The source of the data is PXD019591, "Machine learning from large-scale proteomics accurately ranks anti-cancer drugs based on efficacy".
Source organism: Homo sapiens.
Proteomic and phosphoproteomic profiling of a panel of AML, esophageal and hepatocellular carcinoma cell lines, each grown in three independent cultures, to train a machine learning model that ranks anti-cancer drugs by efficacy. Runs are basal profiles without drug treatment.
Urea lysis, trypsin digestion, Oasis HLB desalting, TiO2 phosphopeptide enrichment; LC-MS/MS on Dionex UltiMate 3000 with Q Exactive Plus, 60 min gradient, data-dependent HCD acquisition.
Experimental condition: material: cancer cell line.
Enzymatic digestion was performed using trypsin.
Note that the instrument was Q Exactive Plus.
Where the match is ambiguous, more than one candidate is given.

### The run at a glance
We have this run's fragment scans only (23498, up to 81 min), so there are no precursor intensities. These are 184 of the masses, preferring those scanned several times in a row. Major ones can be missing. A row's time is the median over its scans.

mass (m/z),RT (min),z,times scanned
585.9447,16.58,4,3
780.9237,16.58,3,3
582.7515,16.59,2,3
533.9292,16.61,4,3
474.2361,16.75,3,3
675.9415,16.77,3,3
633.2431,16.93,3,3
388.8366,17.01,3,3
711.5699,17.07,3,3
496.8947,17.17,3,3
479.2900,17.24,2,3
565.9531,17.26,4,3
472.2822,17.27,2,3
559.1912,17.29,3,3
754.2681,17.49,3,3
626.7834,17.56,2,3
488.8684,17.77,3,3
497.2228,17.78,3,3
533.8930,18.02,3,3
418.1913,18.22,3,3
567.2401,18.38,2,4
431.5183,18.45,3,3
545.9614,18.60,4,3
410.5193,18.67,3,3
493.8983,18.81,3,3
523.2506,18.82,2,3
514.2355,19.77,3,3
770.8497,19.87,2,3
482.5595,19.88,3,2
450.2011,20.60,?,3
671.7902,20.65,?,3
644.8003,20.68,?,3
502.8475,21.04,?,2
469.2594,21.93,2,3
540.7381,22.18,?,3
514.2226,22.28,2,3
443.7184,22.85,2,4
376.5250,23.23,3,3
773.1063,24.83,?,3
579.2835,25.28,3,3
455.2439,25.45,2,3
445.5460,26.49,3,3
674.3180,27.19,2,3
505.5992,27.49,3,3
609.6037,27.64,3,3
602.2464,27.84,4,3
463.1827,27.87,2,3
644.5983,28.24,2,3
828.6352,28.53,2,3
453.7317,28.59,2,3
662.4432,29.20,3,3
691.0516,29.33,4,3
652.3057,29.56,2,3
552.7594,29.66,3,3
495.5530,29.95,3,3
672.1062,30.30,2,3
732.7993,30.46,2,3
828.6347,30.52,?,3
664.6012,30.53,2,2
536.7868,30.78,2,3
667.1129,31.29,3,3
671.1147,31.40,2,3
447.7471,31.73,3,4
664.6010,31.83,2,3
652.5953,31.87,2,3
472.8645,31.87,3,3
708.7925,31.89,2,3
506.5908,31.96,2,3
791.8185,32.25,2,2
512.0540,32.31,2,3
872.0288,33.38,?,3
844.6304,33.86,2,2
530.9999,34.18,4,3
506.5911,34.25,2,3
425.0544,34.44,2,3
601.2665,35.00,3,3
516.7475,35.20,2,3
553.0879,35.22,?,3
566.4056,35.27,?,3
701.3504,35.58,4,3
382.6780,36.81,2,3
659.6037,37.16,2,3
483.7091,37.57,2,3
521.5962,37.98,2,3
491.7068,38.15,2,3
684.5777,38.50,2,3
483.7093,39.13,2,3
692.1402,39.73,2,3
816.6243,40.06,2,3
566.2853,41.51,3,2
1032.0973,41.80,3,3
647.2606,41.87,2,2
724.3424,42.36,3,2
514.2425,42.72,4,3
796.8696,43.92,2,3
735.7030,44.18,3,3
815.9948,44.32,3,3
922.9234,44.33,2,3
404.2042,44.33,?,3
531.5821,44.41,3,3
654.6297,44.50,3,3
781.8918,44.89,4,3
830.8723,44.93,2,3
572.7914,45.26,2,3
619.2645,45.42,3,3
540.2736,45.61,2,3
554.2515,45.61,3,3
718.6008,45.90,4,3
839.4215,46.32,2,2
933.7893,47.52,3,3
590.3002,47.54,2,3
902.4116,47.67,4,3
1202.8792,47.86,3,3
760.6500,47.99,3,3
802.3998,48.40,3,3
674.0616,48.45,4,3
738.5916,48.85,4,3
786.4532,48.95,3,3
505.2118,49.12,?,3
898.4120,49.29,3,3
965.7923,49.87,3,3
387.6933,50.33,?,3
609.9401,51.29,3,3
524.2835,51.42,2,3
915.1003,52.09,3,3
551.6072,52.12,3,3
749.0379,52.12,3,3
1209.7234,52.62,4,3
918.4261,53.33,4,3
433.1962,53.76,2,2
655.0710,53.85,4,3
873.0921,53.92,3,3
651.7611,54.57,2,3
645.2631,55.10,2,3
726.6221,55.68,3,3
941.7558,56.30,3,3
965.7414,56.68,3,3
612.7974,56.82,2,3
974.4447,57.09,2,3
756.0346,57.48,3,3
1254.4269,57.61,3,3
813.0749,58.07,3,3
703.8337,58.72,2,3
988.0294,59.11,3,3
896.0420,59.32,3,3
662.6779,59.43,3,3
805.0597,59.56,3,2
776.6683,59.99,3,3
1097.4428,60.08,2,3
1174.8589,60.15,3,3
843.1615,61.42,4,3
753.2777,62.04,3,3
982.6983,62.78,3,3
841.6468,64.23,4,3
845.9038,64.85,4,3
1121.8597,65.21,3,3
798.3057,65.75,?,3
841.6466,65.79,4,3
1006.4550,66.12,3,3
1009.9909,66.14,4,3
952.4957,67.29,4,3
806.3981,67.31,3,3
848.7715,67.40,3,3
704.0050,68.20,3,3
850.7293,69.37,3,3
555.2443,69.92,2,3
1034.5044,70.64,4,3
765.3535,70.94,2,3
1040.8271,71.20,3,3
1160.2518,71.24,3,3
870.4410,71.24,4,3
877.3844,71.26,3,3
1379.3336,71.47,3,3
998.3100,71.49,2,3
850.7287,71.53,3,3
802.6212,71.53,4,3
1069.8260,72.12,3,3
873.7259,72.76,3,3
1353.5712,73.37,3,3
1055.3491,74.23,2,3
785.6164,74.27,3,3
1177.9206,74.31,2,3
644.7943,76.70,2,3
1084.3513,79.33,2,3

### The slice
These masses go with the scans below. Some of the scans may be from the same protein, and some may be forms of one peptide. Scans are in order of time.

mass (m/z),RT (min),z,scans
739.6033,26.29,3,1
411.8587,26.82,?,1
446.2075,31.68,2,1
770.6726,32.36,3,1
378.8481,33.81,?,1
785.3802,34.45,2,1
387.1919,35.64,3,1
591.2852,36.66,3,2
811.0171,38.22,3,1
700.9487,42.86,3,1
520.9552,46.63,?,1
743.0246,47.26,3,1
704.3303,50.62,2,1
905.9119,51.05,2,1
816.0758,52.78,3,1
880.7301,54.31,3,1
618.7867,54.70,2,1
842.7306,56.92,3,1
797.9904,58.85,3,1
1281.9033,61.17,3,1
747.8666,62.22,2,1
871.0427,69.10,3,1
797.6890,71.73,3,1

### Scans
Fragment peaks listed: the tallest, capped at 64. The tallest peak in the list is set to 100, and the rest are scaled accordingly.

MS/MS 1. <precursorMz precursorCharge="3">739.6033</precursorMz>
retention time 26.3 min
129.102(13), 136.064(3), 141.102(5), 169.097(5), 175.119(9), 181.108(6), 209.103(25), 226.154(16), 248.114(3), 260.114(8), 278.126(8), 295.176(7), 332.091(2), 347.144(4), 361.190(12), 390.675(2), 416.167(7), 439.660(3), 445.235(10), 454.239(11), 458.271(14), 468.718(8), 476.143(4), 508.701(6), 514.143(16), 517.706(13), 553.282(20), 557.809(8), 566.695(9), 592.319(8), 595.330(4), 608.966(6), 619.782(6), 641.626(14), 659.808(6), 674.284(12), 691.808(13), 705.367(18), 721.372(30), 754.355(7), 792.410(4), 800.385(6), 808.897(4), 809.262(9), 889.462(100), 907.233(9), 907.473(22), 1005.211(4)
Rank 1: unknown

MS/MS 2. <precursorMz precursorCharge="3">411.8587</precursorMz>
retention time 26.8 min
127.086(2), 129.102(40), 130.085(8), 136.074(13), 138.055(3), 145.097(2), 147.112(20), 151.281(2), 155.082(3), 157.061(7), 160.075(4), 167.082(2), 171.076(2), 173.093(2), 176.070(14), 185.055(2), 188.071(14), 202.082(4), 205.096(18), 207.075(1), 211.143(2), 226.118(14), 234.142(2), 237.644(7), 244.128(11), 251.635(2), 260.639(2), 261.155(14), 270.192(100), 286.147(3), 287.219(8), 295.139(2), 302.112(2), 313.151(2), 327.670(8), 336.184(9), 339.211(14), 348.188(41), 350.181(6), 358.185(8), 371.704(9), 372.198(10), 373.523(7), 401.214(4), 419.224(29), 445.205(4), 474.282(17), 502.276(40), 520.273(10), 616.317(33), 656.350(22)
Rank 1: RLS(+79.97)YNTASNK
Match probability: 0.99
Labelled peaks: 147.112 -> y1; 261.155 -> y2; 348.188 -> y3; 419.224 -> y4; 520.273 -> y5; 260.639 -> y5²⁺; 270.192 -> b2; 129.102 -> y1-H2O; 130.085 -> y1-NH3; 244.128 -> y2-NH3; 401.214 -> y4-H2O; 251.635 -> y5-H2O²⁺; 127.086 -> b2-NH3²⁺; 339.211 -> b3-H3PO4; 502.276 -> b4-H3PO4; 616.317 -> b5-H3PO4; 145.097 -> int TA-CO; 155.082 -> int TA-H2O; 173.093 -> int TA; 202.082 -> int SN; 136.074 -> imm. Y

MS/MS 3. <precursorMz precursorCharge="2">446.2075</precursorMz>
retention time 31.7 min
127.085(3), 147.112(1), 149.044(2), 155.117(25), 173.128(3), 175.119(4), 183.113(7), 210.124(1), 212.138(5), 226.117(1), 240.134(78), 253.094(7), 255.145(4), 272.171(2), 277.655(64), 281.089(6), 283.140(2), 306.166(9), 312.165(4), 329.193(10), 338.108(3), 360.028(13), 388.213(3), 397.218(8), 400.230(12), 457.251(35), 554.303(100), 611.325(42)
Rank 1: S(+79.97)LGPGAGPR
Match probability: 0.99
Labelled peaks: 175.119 -> y1; 272.171 -> y2; 329.193 -> y3; 400.230 -> y4; 457.251 -> y5; 554.303 -> y6; 277.655 -> y6²⁺; 611.325 -> y7; 306.166 -> y7²⁺; 281.089 -> b2; 338.108 -> b3; 255.145 -> y2-NH3; 312.165 -> y3-NH3; 183.113 -> b2-H3PO4; 240.134 -> b3-H3PO4; 253.094 -> a2; 397.218 -> parent-H3PO4²⁺; 226.117 -> int PGA; 283.140 -> int GPGA

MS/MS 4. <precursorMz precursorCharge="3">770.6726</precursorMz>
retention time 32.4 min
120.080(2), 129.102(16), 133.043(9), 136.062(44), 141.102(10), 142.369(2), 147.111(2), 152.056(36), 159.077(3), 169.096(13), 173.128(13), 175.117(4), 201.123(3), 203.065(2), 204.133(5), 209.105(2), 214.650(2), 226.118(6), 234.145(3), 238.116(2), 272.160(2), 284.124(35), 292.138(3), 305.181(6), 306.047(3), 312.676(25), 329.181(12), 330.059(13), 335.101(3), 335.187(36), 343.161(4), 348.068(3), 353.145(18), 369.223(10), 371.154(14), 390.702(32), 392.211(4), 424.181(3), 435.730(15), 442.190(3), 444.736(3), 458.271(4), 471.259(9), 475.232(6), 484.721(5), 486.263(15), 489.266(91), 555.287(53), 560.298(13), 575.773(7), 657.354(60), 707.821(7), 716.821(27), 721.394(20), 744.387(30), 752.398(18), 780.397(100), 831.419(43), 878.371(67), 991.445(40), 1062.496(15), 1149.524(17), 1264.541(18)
Rank 1: RESIS(+79.97)PQPADSAC(+57.02)SSPAPSTGK
Match probability: 0.98
Labelled peaks: 147.111 -> y1; 204.133 -> y2; 305.181 -> y3; 392.211 -> y4; 489.266 -> y5; 560.298 -> y6; 657.354 -> y7; 329.181 -> y7²⁺; 744.387 -> y8; 831.419 -> y9; 991.445 -> y10; 1062.496 -> y11; 1149.524 -> y12; 1264.541 -> y13; 716.821 -> y15²⁺; 486.263 -> b4; 878.371 -> b7; 129.102 -> y1-H2O; 471.259 -> y5-H2O; 707.821 -> y15-H2O²⁺; 555.287 -> b5-H3PO4; 780.397 -> b7-H3PO4; 390.702 -> b7-H3PO4²⁺; 575.773 -> b11-H3PO4²⁺; 458.271 -> a4; 141.102 -> int PA-CO; 159.077 -> int SA; 169.096 -> int PA; 173.128 -> int SI-CO; 201.123 -> int SI; 203.065 -> int DS; 226.118 -> int PQ; 284.124 -> int PAD; 335.101 -> int C(+57.02)SS; 343.161 -> int SSPA; 371.154 -> int PADS; 442.190 -> int PADSA; 133.043 -> imm. C(cam)

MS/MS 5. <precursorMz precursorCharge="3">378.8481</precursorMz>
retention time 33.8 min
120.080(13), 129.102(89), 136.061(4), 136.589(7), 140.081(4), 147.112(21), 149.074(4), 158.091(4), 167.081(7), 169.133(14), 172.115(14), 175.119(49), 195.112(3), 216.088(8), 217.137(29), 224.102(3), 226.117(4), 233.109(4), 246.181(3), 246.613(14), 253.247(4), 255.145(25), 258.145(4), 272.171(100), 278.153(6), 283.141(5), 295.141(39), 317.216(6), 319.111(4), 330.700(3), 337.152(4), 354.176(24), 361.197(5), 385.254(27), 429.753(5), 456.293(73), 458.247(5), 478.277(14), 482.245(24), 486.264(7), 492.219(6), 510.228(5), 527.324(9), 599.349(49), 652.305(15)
Rank 1: S(+79.97)PQQSAALPR
Match probability: 0.90
Other candidates: SPQQS(+79.97)AALPR (0.10)
These differ only in where the modification sits.
Labelled peaks for the first candidate: 175.119 -> y1; 272.171 -> y2; 136.589 -> y2²⁺; 385.254 -> y3; 456.293 -> y4; 527.324 -> y5; 158.091 -> y1-NH3; 255.145 -> y2-NH3; 167.081 -> b2-H3PO4; 295.141 -> b3-H3PO4; 510.228 -> b5-H3PO4; 652.305 -> b7-H3PO4; 226.117 -> int PQ; 354.176 -> int PQQ

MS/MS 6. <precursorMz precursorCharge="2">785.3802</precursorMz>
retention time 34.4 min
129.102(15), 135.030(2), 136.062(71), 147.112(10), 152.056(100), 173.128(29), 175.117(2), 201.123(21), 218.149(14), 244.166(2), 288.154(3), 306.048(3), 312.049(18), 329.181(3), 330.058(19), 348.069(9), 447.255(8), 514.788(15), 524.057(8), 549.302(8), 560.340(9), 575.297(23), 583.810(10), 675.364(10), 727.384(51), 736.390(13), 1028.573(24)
Rank 1: SISSS(+79.97)PQKDLTQAK
Match probability: 0.95
Labelled peaks: 147.112 -> y1; 218.149 -> y2; 447.255 -> y4; 560.340 -> y5; 675.364 -> y6; 1028.573 -> y9; 514.788 -> y9²⁺; 201.123 -> b2; 288.154 -> b3; 129.102 -> y1-H2O; 329.181 -> y3-NH3; 549.302 -> y10-H3PO4²⁺; 173.128 -> a2; 736.390 -> parent-H3PO4²⁺

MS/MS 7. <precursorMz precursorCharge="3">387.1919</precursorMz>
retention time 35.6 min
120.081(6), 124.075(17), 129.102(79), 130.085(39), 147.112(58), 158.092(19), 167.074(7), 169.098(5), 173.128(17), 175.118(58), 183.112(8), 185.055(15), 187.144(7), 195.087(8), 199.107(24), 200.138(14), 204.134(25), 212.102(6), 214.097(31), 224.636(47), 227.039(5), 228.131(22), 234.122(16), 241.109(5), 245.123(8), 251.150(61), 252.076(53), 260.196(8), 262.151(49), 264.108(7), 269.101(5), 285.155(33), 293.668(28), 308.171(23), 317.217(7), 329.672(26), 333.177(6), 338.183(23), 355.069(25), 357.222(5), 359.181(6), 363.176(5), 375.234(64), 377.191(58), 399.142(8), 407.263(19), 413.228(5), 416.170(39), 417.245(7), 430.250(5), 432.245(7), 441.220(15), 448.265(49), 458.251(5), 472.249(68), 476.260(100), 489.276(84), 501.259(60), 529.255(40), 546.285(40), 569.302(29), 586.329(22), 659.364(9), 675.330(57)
Rank 1: LHGS(+79.97)VPNLSR
Match probability: 0.99
Labelled peaks: 175.118 -> y1; 262.151 -> y2; 375.234 -> y3; 489.276 -> y4; 586.329 -> y5; 293.668 -> y5²⁺; 251.150 -> b2; 308.171 -> b3; 158.092 -> y1-NH3; 245.123 -> y2-NH3; 357.222 -> y3-H2O; 472.249 -> y4-NH3; 569.302 -> y5-NH3; 285.155 -> y5-NH3²⁺; 377.191 -> b4-H3PO4; 476.260 -> b5-H3PO4; 195.087 -> int HG; 200.138 -> int NL-CO; 212.102 -> int PN; 228.131 -> int NL

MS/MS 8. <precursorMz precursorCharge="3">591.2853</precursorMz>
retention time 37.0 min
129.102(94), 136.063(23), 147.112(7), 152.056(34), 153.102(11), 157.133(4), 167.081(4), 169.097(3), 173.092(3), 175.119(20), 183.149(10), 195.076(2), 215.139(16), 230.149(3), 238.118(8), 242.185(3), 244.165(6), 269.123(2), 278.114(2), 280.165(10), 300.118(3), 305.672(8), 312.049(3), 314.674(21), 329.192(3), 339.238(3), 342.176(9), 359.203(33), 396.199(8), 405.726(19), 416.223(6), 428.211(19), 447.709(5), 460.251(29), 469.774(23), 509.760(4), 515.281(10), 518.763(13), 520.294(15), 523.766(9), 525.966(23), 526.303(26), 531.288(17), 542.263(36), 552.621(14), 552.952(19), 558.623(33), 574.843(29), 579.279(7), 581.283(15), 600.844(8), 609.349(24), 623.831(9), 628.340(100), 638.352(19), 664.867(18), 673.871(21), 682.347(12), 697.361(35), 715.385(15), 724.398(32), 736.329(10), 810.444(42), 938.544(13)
Rank 1: KTES(+79.97)PIKLS(+79.97)PATPSR
Match probability: 0.95
Labelled peaks: 175.119 -> y1; 359.203 -> y3; 460.251 -> y4; 531.288 -> y5; 628.340 -> y6; 314.674 -> y6²⁺; 518.763 -> y9²⁺; 623.831 -> y11²⁺; 230.149 -> b2; 736.329 -> b6; 342.176 -> y3-NH3; 305.672 -> y6-H2O²⁺; 697.361 -> y7-H3PO4; 810.444 -> y8-H3PO4; 405.726 -> y8-H3PO4²⁺; 938.544 -> y9-H3PO4; 469.774 -> y9-H3PO4²⁺; 509.760 -> y9-H2O²⁺; 574.843 -> y11-H3PO4²⁺; 428.211 -> b4-H3PO4; 638.352 -> b6-H3PO4; 523.766 -> b9-H3PO4²⁺; 558.623 -> parent-H3PO4³⁺; 169.097 -> int PA; 173.092 -> int AT; 242.185 -> int IK; 339.238 -> int PIK

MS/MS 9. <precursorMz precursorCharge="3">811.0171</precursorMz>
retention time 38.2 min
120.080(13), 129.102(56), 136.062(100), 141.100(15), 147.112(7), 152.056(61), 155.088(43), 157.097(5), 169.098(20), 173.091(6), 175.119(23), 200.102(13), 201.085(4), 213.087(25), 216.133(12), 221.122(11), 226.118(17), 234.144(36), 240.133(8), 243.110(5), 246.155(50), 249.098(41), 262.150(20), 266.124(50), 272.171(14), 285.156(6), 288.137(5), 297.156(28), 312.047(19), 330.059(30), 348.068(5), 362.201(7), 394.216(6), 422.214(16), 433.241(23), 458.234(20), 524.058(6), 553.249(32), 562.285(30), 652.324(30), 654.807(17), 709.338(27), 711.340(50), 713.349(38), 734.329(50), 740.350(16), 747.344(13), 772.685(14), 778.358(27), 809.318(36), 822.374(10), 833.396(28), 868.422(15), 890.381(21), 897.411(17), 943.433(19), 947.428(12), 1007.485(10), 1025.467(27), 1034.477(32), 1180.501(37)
Rank 1: HQGVMVGMGQKDS(+79.97)YVGDEAQSK
Match probability: 0.99
Labelled peaks: 147.112 -> y1; 234.144 -> y2; 362.201 -> y3; 433.241 -> y4; 562.285 -> y5; 734.329 -> y7; 833.396 -> y8; 890.381 -> y16²⁺; 266.124 -> b2; 422.214 -> b4; 553.249 -> b5; 652.324 -> b6; 709.338 -> b7; 897.411 -> b9; 1025.467 -> b10; 129.102 -> y1-H2O; 216.133 -> y2-H2O; 173.091 -> y3-NH3²⁺; 1180.501 -> y11-H3PO4; 654.807 -> y12-H3PO4²⁺; 747.344 -> y14-H3PO4²⁺; 1034.477 -> y20-H3PO4²⁺; 249.098 -> b2-NH3; 822.374 -> b8-H2O; 394.216 -> a4; 778.358 -> parent-H3PO4³⁺; 157.097 -> int GV; 200.102 -> int AQ; 201.085 -> int EA; 285.156 -> int QGV; 288.137 -> int GVM

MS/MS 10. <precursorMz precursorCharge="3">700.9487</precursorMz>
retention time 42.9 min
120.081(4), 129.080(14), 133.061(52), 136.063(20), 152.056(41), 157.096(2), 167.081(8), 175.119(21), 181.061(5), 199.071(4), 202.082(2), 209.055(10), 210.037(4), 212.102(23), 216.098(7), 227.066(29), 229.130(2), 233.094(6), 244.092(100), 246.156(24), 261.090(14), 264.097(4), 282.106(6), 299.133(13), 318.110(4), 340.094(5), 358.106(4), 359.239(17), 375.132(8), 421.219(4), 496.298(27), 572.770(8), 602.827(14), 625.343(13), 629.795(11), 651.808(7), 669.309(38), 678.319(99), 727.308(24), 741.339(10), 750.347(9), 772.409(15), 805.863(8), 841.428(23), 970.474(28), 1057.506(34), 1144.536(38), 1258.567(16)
Rank 1: DQMEGSPNSSES(+79.97)FEHIAR
Match probability: 0.99
Labelled peaks: 175.119 -> y1; 246.156 -> y2; 359.239 -> y3; 496.298 -> y4; 625.343 -> y5; 772.409 -> y6; 727.308 -> y12²⁺; 244.092 -> b2; 375.132 -> b3; 229.130 -> y2-NH3; 841.428 -> y7-H3PO4; 421.219 -> y7-H3PO4²⁺; 970.474 -> y8-H3PO4; 1057.506 -> y9-H3PO4; 1144.536 -> y10-H3PO4; 572.770 -> y10-H3PO4²⁺; 629.795 -> y11-H3PO4²⁺; 678.319 -> y12-H3PO4²⁺; 750.347 -> y14-H3PO4²⁺; 227.066 -> b2-NH3; 358.106 -> b3-NH3; 216.098 -> a2; 202.082 -> int NS; 212.102 -> int PN; 233.094 -> int ME-CO; 261.090 -> int ME; 299.133 -> int SPN; 318.110 -> int MEG; 120.081 -> imm. F

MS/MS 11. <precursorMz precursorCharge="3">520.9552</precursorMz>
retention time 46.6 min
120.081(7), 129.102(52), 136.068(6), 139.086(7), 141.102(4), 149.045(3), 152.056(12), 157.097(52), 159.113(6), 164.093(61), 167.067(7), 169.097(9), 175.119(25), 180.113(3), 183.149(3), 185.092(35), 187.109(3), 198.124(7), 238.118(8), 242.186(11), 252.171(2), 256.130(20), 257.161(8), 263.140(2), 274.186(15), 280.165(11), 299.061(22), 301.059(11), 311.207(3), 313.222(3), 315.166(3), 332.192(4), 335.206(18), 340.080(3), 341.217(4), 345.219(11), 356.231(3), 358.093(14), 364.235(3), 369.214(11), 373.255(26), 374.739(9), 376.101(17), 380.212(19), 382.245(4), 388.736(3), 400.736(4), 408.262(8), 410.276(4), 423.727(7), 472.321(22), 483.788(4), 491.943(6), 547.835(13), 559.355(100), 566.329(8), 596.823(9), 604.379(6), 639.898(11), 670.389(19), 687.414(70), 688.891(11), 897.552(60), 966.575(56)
Rank 1: SPALKS(+79.97)PLQSVVVR
Match probability: 0.99
Labelled peaks: 175.119 -> y1; 274.186 -> y2; 373.255 -> y3; 472.321 -> y4; 559.355 -> y5; 687.414 -> y6; 897.552 -> y8; 596.823 -> y10²⁺; 688.891 -> y12²⁺; 491.943 -> y13³⁺; 185.092 -> b2; 256.130 -> b3; 369.214 -> b4; 257.161 -> y2-NH3; 356.231 -> y3-NH3; 670.389 -> y6-NH3; 335.206 -> y6-H2O²⁺; 966.575 -> y9-H3PO4; 483.788 -> y9-H3PO4²⁺; 547.835 -> y10-H3PO4²⁺; 604.379 -> y11-H3PO4²⁺; 639.898 -> y12-H3PO4²⁺; 238.118 -> b3-H2O; 566.329 -> b6-H3PO4; 332.192 -> b7-H3PO4²⁺; 388.736 -> b8-H3PO4²⁺; 157.097 -> a2; 341.217 -> a4; 141.102 -> int PA-CO; 159.113 -> int SV-CO; 169.097 -> int PA; 187.109 -> int SV; 242.186 -> int LK; 313.222 -> int ALK; 315.166 -> int QSV; 410.276 -> int PALK

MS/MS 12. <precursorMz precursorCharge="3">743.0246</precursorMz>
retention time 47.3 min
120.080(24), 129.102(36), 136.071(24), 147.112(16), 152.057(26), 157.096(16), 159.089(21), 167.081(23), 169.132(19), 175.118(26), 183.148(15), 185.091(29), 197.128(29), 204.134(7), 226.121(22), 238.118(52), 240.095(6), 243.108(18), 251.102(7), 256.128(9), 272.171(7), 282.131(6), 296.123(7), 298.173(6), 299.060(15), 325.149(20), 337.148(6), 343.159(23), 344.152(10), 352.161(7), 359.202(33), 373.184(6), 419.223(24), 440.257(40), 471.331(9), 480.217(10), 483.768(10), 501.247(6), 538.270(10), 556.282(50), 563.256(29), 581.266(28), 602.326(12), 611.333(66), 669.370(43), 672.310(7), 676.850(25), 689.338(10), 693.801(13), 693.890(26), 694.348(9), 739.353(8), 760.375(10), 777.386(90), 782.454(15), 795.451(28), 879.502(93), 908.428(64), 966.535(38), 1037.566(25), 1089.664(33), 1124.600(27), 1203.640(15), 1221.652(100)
Rank 1: T(+79.97)PGNQTPVMPSASPILHSQGK
Match probability: 0.90
Other candidates: TPGNQT(+79.97)PVMPSASPILHSQGK (0.10)
These differ only in where the modification sits.
Labelled peaks for the first candidate: 147.112 -> y1; 204.134 -> y2; 419.223 -> y4; 556.282 -> y5; 669.370 -> y6; 782.454 -> y7; 879.502 -> y8; 440.257 -> y8²⁺; 966.535 -> y9; 483.768 -> y9²⁺; 1037.566 -> y10; 1124.600 -> y11; 1221.652 -> y12; 611.333 -> y12²⁺; 676.850 -> y13²⁺; 129.102 -> y1-H2O; 538.270 -> y5-H2O; 1203.640 -> y12-H2O; 602.326 -> y12-H2O²⁺; 238.118 -> b3-H3PO4; 352.161 -> b4-H3PO4; 480.217 -> b5-H3PO4; 581.266 -> b6-H3PO4; 777.386 -> b8-H3PO4; 908.428 -> b9-H3PO4; 157.096 -> int PS-CO; 167.081 -> int PS-H2O; 169.132 -> int PV-CO; 185.091 -> int PS; 197.128 -> int PV; 243.108 -> int NQ; 256.128 -> int PSA; 298.173 -> int TPV; 343.159 -> int PSAS

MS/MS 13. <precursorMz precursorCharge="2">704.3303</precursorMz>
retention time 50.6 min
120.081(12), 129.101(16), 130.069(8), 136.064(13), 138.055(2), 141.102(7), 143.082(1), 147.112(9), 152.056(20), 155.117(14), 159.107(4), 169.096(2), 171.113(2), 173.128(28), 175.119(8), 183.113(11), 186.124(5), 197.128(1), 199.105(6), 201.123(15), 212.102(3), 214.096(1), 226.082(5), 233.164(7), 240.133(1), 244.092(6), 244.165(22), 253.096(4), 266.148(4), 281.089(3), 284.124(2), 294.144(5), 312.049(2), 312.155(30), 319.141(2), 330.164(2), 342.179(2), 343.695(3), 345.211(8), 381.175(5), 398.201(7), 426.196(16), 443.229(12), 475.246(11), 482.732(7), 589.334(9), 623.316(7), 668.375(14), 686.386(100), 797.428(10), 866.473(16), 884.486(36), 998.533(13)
Rank 1: S(+79.97)LENPTPPFTPK
Match probability: 0.99
Labelled peaks: 147.112 -> y1; 244.165 -> y2; 345.211 -> y3; 589.334 -> y5; 686.386 -> y6; 343.695 -> y6²⁺; 884.486 -> y8; 998.533 -> y9; 281.089 -> b2; 129.101 -> y1-H2O; 668.375 -> y6-H2O; 866.473 -> y8-H2O; 183.113 -> b2-H3PO4; 312.155 -> b3-H3PO4; 426.196 -> b4-H3PO4; 253.096 -> a2; 171.113 -> int PT-CO; 199.105 -> int PT; 212.102 -> int NP; 226.082 -> int EN-H2O; 244.092 -> int EN; 342.179 -> int PPF; 443.229 -> int TPPF; 120.081 -> imm. F

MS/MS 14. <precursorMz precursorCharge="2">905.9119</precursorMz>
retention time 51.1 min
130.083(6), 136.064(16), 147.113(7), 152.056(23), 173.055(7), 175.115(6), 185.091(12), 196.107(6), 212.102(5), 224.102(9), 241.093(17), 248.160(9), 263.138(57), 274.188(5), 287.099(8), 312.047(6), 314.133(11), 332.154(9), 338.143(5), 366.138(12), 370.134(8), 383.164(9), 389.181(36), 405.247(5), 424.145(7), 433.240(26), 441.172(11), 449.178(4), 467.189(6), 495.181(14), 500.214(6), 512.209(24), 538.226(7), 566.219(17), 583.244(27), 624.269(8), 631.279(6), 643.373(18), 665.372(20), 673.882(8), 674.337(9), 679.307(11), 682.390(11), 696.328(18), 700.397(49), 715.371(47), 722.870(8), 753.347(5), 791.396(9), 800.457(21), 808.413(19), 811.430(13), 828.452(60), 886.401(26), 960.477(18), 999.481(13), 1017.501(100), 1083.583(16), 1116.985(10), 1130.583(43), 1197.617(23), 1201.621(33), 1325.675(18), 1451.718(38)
Rank 1: AAS(+79.97)GNEALGMEGPLGQTK
Match probability: 0.90
Labelled peaks: 147.113 -> y1; 248.160 -> y2; 433.240 -> y4; 643.373 -> y6; 700.397 -> y7; 960.477 -> y9; 1017.501 -> y10; 1130.583 -> y11; 1201.621 -> y12; 682.390 -> y7-H2O; 811.430 -> y8-H2O; 999.481 -> y10-H2O; 212.102 -> b3-H3PO4; 383.164 -> b5-H3PO4; 512.209 -> b6-H3PO4; 583.244 -> b7-H3PO4; 696.328 -> b8-H3PO4; 753.347 -> b9-H3PO4

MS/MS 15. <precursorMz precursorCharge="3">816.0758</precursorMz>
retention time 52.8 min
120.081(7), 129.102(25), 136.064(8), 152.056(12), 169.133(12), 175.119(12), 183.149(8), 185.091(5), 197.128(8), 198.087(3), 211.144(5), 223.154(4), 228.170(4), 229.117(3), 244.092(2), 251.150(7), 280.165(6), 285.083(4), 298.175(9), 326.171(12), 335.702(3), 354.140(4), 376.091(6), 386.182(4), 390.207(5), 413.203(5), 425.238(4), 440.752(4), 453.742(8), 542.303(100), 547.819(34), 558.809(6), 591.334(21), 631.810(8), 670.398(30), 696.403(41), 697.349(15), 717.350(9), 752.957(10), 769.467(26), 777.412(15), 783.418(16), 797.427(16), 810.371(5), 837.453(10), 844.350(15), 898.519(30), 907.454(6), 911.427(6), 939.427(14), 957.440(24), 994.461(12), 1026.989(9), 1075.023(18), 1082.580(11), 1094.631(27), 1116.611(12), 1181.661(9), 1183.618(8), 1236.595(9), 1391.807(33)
Rank 1: S(+79.97)SSQSTFHIPLSPVEVKPGNVR
Match probability: 0.25
Other candidates: SS(+79.97)SQSTFHIPLSPVEVKPGNVR (0.20); SSS(+79.97)QSTFHIPLSPVEVKPGNVR (0.20); SSSQS(+79.97)TFHIPLSPVEVKPGNVR (0.15)
These differ only in where the modification sits.
Labelled peaks for the first candidate: 175.119 -> y1; 542.303 -> y5; 670.398 -> y6; 335.702 -> y6²⁺; 769.467 -> y7; 1094.631 -> y10; 547.819 -> y10²⁺; 1181.661 -> y11; 591.334 -> y11²⁺; 1391.807 -> y13; 696.403 -> y13²⁺; 440.752 -> y8-H2O²⁺; 244.092 -> b3-H3PO4; 844.350 -> b8-H3PO4; 957.440 -> b9-H3PO4; 783.418 -> parent-H3PO4³⁺; 169.133 -> int PV-CO; 183.149 -> int IP-CO; 185.091 -> int SP; 197.128 -> int PV; 211.144 -> int IP; 223.154 -> int HI-CO; 228.170 -> int VK; 229.117 -> int VE; 251.150 -> int HI; 280.165 -> int PLS-H2O; 298.175 -> int PLS; 326.171 -> int PVE; 386.182 -> int TFH; 413.203 -> int SPVE; 425.238 -> int PVEV; 120.081 -> imm. F

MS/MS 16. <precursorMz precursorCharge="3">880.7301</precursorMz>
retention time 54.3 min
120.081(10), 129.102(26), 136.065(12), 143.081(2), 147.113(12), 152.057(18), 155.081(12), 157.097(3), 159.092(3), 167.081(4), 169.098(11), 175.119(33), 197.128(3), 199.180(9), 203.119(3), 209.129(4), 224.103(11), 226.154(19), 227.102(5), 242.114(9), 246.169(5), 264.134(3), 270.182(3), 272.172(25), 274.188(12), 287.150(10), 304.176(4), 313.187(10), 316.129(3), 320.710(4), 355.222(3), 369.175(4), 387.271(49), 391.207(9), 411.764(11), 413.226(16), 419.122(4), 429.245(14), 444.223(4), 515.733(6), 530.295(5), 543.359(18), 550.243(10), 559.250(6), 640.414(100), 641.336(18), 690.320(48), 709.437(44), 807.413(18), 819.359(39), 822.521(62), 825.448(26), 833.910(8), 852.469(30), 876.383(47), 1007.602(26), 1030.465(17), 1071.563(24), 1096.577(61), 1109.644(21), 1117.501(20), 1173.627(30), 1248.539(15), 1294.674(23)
Rank 1: FRSPSDEGPGSMGDDGQLS(+79.97)PGVLVR
Match probability: 0.99
Labelled peaks: 175.119 -> y1; 274.188 -> y2; 387.271 -> y3; 543.359 -> y5; 640.414 -> y6; 320.710 -> y6²⁺; 807.413 -> y7; 304.176 -> b2; 391.207 -> b3; 690.320 -> b6; 819.359 -> b7; 876.383 -> b8; 1030.465 -> b10; 515.733 -> b10²⁺; 1117.501 -> b11; 559.250 -> b11²⁺; 1248.539 -> b12; 709.437 -> y7-H3PO4; 355.222 -> y7-H3PO4²⁺; 822.521 -> y8-H3PO4; 411.764 -> y8-H3PO4²⁺; 1007.602 -> y10-H3PO4; 1294.674 -> y13-H3PO4; 833.910 -> y17-H3PO4²⁺; 287.150 -> b2-NH3; 550.243 -> b11-H2O²⁺; 129.102 -> int GV-CO; 155.081 -> int GP; 157.097 -> int GV; 224.103 -> int PGS-H2O; 242.114 -> int PGS; 270.182 -> int GVL; 419.122 -> int MGDD; 120.081 -> imm. F

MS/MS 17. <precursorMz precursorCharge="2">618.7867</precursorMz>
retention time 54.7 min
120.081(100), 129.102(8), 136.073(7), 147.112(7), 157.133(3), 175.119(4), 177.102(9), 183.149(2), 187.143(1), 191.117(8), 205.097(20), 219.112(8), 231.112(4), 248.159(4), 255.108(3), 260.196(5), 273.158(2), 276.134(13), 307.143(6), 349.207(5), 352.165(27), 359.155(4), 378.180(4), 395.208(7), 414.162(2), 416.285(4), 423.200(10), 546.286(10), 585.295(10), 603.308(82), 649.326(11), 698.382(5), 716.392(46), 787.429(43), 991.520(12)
Rank 1: FGFAIGS(+79.97)QTTK
Match probability: 0.98
Labelled peaks: 147.112 -> y1; 248.159 -> y2; 349.207 -> y3; 205.097 -> b2; 352.165 -> b3; 423.200 -> b4; 129.102 -> y1-H2O; 546.286 -> y5-H3PO4; 603.308 -> y6-H3PO4; 716.392 -> y7-H3PO4; 787.429 -> y8-H3PO4; 991.520 -> y10-H3PO4; 177.102 -> a2; 395.208 -> a4; 191.117 -> int FA-CO; 219.112 -> int FA; 276.134 -> int GFA; 120.081 -> imm. F

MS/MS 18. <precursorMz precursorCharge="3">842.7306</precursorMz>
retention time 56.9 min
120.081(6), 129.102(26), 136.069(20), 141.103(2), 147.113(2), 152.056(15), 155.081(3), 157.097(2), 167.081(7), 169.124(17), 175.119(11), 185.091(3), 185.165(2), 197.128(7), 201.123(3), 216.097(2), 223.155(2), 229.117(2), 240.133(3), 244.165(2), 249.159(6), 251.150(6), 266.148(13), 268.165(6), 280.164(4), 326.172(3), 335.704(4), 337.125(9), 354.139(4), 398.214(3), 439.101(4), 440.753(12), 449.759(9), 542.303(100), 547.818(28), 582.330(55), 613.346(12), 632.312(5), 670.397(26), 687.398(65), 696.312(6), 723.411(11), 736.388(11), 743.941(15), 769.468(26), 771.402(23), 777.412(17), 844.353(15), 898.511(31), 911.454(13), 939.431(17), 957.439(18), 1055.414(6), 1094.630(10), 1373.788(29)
Rank 1: S(+79.97)SSQSTFHIPLS(+79.97)PVEVKPGNVR
Match probability: 0.30
Other candidates: SS(+79.97)SQSTFHIPLS(+79.97)PVEVKPGNVR (0.20); SSS(+79.97)QSTFHIPLS(+79.97)PVEVKPGNVR (0.15); SSSQS(+79.97)TFHIPLS(+79.97)PVEVKPGNVR (0.15)
These differ only in where the modification sits.
Labelled peaks for the first candidate: 175.119 -> y1; 542.303 -> y5; 670.397 -> y6; 335.704 -> y6²⁺; 769.468 -> y7; 898.511 -> y8; 449.759 -> y8²⁺; 1094.630 -> y10; 547.818 -> y10²⁺; 736.388 -> y13²⁺; 1055.414 -> b9; 440.753 -> y8-H2O²⁺; 582.330 -> y11-H3PO4²⁺; 1373.788 -> y13-H3PO4; 687.398 -> y13-H3PO4²⁺; 743.941 -> y14-H3PO4²⁺; 844.353 -> b8-H3PO4; 957.439 -> b9-H3PO4; 155.081 -> int PG; 197.128 -> int PV; 201.123 -> int VE-CO; 216.097 -> int SQ; 223.155 -> int HI-CO; 229.117 -> int VE; 251.150 -> int HI; 326.172 -> int PVE; 120.081 -> imm. F

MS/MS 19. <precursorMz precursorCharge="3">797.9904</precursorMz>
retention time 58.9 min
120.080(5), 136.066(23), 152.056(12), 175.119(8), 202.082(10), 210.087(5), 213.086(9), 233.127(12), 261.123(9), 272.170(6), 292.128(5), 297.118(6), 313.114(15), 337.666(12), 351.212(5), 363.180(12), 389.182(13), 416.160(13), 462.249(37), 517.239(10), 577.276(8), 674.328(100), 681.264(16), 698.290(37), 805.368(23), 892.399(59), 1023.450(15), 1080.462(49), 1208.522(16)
Rank 1: NSMT(+79.97)PNAPYQQGMSMPDVMGR
Match probability: 0.90
Other candidates: NS(+79.97)MTPNAPYQQGMSMPDVMGR (0.05)
These differ only in where the modification sits.
Labelled peaks for the first candidate: 175.119 -> y1; 363.180 -> y3; 462.249 -> y4; 577.276 -> y5; 674.328 -> y6; 337.666 -> y6²⁺; 805.368 -> y7; 892.399 -> y8; 1023.450 -> y9; 1080.462 -> y10; 1208.522 -> y11; 202.082 -> b2; 416.160 -> b4-H3PO4; 698.290 -> b7-H3PO4; 213.086 -> int PD; 233.127 -> int PY-CO; 261.123 -> int PY; 292.128 -> int YQ; 389.182 -> int PYQ; 517.239 -> int PYQQ

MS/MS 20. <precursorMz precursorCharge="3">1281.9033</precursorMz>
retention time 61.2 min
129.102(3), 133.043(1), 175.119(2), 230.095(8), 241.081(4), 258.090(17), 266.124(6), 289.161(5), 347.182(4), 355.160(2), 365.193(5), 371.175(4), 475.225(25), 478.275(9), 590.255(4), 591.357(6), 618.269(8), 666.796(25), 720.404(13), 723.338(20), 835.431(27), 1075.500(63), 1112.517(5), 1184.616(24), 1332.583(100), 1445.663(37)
Rank 1: HQVLLEDPEQEGS(+79.97)AEEEELGVLPC(+57.02)PSTSLDGENR
Match probability: 0.90
Labelled peaks: 175.119 -> y1; 289.161 -> y2; 475.225 -> y4; 590.255 -> y5; 1075.500 -> y10; 618.269 -> y11²⁺; 1332.583 -> y12; 666.796 -> y12²⁺; 1445.663 -> y13; 723.338 -> y13²⁺; 266.124 -> b2; 365.193 -> b3; 478.275 -> b4; 591.357 -> b5; 720.404 -> b6; 835.431 -> b7; 347.182 -> b3-H2O; 230.095 -> int PC(+57.02)-CO; 258.090 -> int PC(+57.02); 355.160 -> int PEQ; 371.175 -> int LPC(+57.02); 133.043 -> imm. C(cam)

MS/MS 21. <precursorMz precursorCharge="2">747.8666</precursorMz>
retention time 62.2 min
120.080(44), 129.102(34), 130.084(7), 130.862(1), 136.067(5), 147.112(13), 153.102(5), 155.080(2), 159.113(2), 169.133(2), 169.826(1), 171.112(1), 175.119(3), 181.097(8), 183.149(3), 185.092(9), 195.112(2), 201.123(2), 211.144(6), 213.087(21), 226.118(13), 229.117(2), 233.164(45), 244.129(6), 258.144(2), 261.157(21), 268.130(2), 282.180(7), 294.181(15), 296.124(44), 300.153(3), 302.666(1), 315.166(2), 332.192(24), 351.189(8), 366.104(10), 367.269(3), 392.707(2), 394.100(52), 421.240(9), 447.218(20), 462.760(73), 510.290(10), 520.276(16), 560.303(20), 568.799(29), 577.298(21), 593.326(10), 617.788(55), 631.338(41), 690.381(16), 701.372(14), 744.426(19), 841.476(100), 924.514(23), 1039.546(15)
Rank 1: LFPDT(+79.97)PLALDANK
Match probability: 0.99
Labelled peaks: 147.112 -> y1; 332.192 -> y3; 447.218 -> y4; 560.303 -> y5; 631.338 -> y6; 744.426 -> y7; 841.476 -> y8; 421.240 -> y8²⁺; 617.788 -> y11²⁺; 261.157 -> b2; 129.102 -> y1-H2O; 130.084 -> y1-NH3; 244.129 -> y2-NH3; 315.166 -> y3-NH3; 924.514 -> y9-H3PO4; 462.760 -> y9-H3PO4²⁺; 1039.546 -> y10-H3PO4; 520.276 -> y10-H3PO4²⁺; 568.799 -> y11-H3PO4²⁺; 233.164 -> a2; 183.149 -> int PL-CO; 185.092 -> int PD-CO; 201.123 -> int LD-CO; 211.144 -> int PL; 213.087 -> int PD; 229.117 -> int LD; 282.180 -> int PLA; 300.153 -> int ALD; 394.100 -> int PDT(+79.97); 510.290 -> int PLALD; 120.080 -> imm. F

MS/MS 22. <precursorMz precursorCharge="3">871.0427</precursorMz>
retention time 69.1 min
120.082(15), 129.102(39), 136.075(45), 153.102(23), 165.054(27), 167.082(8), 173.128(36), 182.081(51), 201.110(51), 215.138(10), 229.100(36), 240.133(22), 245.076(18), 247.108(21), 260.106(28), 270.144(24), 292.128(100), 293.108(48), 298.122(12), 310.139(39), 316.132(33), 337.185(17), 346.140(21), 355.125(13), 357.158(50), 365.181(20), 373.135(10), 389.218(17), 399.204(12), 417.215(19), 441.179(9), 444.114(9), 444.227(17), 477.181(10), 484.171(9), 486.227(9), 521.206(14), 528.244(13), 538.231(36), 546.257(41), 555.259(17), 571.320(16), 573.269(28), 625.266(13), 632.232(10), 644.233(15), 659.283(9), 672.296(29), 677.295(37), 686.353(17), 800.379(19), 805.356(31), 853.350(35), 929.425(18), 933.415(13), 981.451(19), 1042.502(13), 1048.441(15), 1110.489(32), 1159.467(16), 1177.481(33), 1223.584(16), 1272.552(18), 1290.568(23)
Rank 1: S(+79.97)LSFEMQQDELIEKPMSPMQY
Match probability: 0.70
Other candidates: SLS(+79.97)FEMQQDELIEKPMSPMQY (0.25)
These differ only in where the modification sits.
Labelled peaks for the first candidate: 182.081 -> y1; 310.139 -> y2; 441.179 -> y3; 538.231 -> y4; 625.266 -> y5; 853.350 -> y7; 981.451 -> y8; 1110.489 -> y9; 1223.584 -> y10; 644.233 -> b5; 292.128 -> y2-H2O; 293.108 -> y2-NH3; 521.206 -> y4-NH3; 270.144 -> b3-H3PO4; 417.215 -> b4-H3PO4; 546.257 -> b5-H3PO4; 677.295 -> b6-H3PO4; 805.356 -> b7-H3PO4; 933.415 -> b8-H3PO4; 1048.441 -> b9-H3PO4; 1177.481 -> b10-H3PO4; 1290.568 -> b11-H3PO4; 229.100 -> int PM; 245.076 -> int DE; 260.106 -> int MQ; 298.122 -> int PMS-H2O; 316.132 -> int PMS; 355.125 -> int QDE-H2O; 357.158 -> int PMQ; 373.135 -> int QDE; 444.227 -> int KPMS; 120.082 -> imm. F; 136.075 -> imm. Y

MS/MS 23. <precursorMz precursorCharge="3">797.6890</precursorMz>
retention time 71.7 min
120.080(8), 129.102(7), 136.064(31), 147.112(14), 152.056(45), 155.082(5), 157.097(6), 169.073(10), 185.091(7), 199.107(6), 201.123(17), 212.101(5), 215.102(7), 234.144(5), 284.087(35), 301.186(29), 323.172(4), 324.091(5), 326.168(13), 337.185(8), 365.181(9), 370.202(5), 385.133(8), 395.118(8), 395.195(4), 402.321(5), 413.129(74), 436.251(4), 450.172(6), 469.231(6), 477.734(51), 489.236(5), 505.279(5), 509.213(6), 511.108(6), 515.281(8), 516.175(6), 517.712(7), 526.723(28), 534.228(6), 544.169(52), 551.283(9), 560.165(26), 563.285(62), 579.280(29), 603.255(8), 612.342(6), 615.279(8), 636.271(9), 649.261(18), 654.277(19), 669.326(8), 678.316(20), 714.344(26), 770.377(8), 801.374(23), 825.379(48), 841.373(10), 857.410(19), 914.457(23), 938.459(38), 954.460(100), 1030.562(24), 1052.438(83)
Rank 1: VGS(+79.97)PLDYSLVDLPSTNGQS(+79.97)PGK
Match probability: 0.95
Labelled peaks: 147.112 -> y1; 301.186 -> y3; 1052.438 -> y10; 526.723 -> y10²⁺; 157.097 -> b2; 324.091 -> b3; 534.228 -> b5; 649.261 -> b6; 450.172 -> y4-H2O; 669.326 -> y7-H3PO4; 770.377 -> y8-H3PO4; 857.410 -> y9-H3PO4; 954.460 -> y10-H3PO4; 477.734 -> y10-H3PO4²⁺; 323.172 -> b4-H3PO4; 436.251 -> b5-H3PO4; 551.283 -> b6-H3PO4; 714.344 -> b7-H3PO4; 801.374 -> b8-H3PO4; 914.457 -> b9-H3PO4; 129.102 -> a2; 155.082 -> int PG; 185.091 -> int PS; 201.123 -> int SL; 215.102 -> int VD; 326.168 -> int PLD; 489.236 -> int PLDY

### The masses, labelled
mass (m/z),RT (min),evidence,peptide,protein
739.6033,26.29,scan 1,unassigned,-
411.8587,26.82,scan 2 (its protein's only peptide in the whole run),RLS(+79.97)YNTASNK,RPL34 (rests on one peptide)
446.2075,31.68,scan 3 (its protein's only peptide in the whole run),S(+79.97)LGPGAGPR,NTHL1 (rests on one peptide)
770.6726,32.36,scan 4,RESIS(+79.97)PQPADSAC(+57.02)SSPAPSTGK,SENP6
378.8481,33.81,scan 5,S(+79.97)PQQSAALPR (site uncertain),NCAPH2
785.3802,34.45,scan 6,SISSS(+79.97)PQKDLTQAK,UBAP2L
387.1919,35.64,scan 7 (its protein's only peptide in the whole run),LHGS(+79.97)VPNLSR,OSBPL7 (rests on one peptide)
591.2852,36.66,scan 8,KTES(+79.97)PIKLS(+79.97)PATPSR,MORC2
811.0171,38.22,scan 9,HQGVMVGMGQKDS(+79.97)YVGDEAQSK,ACTG1 (or a close relative)
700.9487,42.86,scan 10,DQMEGSPNSSES(+79.97)FEHIAR,PRRC2C
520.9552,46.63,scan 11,SPALKS(+79.97)PLQSVVVR,THRAP3
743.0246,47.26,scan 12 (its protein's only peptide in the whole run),T(+79.97)PGNQTPVMPSASPILHSQGK (site uncertain),BAZ2B (rests on one peptide)
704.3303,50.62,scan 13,S(+79.97)LENPTPPFTPK,ARHGEF11
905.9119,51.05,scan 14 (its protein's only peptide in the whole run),AAS(+79.97)GNEALGMEGPLGQTK,MYO9A (rests on one peptide)
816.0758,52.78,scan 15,S(+79.97)SSQSTFHIPLSPVEVKPGNVR (only a guess),"ARHGEF11, if the peptide is right"
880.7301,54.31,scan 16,FRSPSDEGPGSMGDDGQLS(+79.97)PGVLVR,MAP4K1
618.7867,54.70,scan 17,FGFAIGS(+79.97)QTTK,PCNP
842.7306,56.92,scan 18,S(+79.97)SSQSTFHIPLS(+79.97)PVEVKPGNVR (site uncertain),ARHGEF11
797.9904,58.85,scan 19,NSMT(+79.97)PNAPYQQGMSMPDVMGR (site uncertain),ARID1B
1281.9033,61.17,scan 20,HQVLLEDPEQEGS(+79.97)AEEEELGVLPC(+57.02)PSTSLDGENR,ARHGEF11
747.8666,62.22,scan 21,LFPDT(+79.97)PLALDANK,ILF3
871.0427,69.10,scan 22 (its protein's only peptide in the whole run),S(+79.97)LSFEMQQDELIEKPMSPMQY (site uncertain),IVNS1ABP (rests on one peptide)
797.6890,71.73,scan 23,VGS(+79.97)PLDYSLVDLPSTNGQS(+79.97)PGK,RSF1

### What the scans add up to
- Scans 13, 18 and 20: 3 peptides of Rho guanine nucleotide exchange factor 11 (ARHGEF11, O15085). These scans cover residues 545-566, 663-674 and 1143-1176 of its 1522 residues. Scan 15 may belong here too.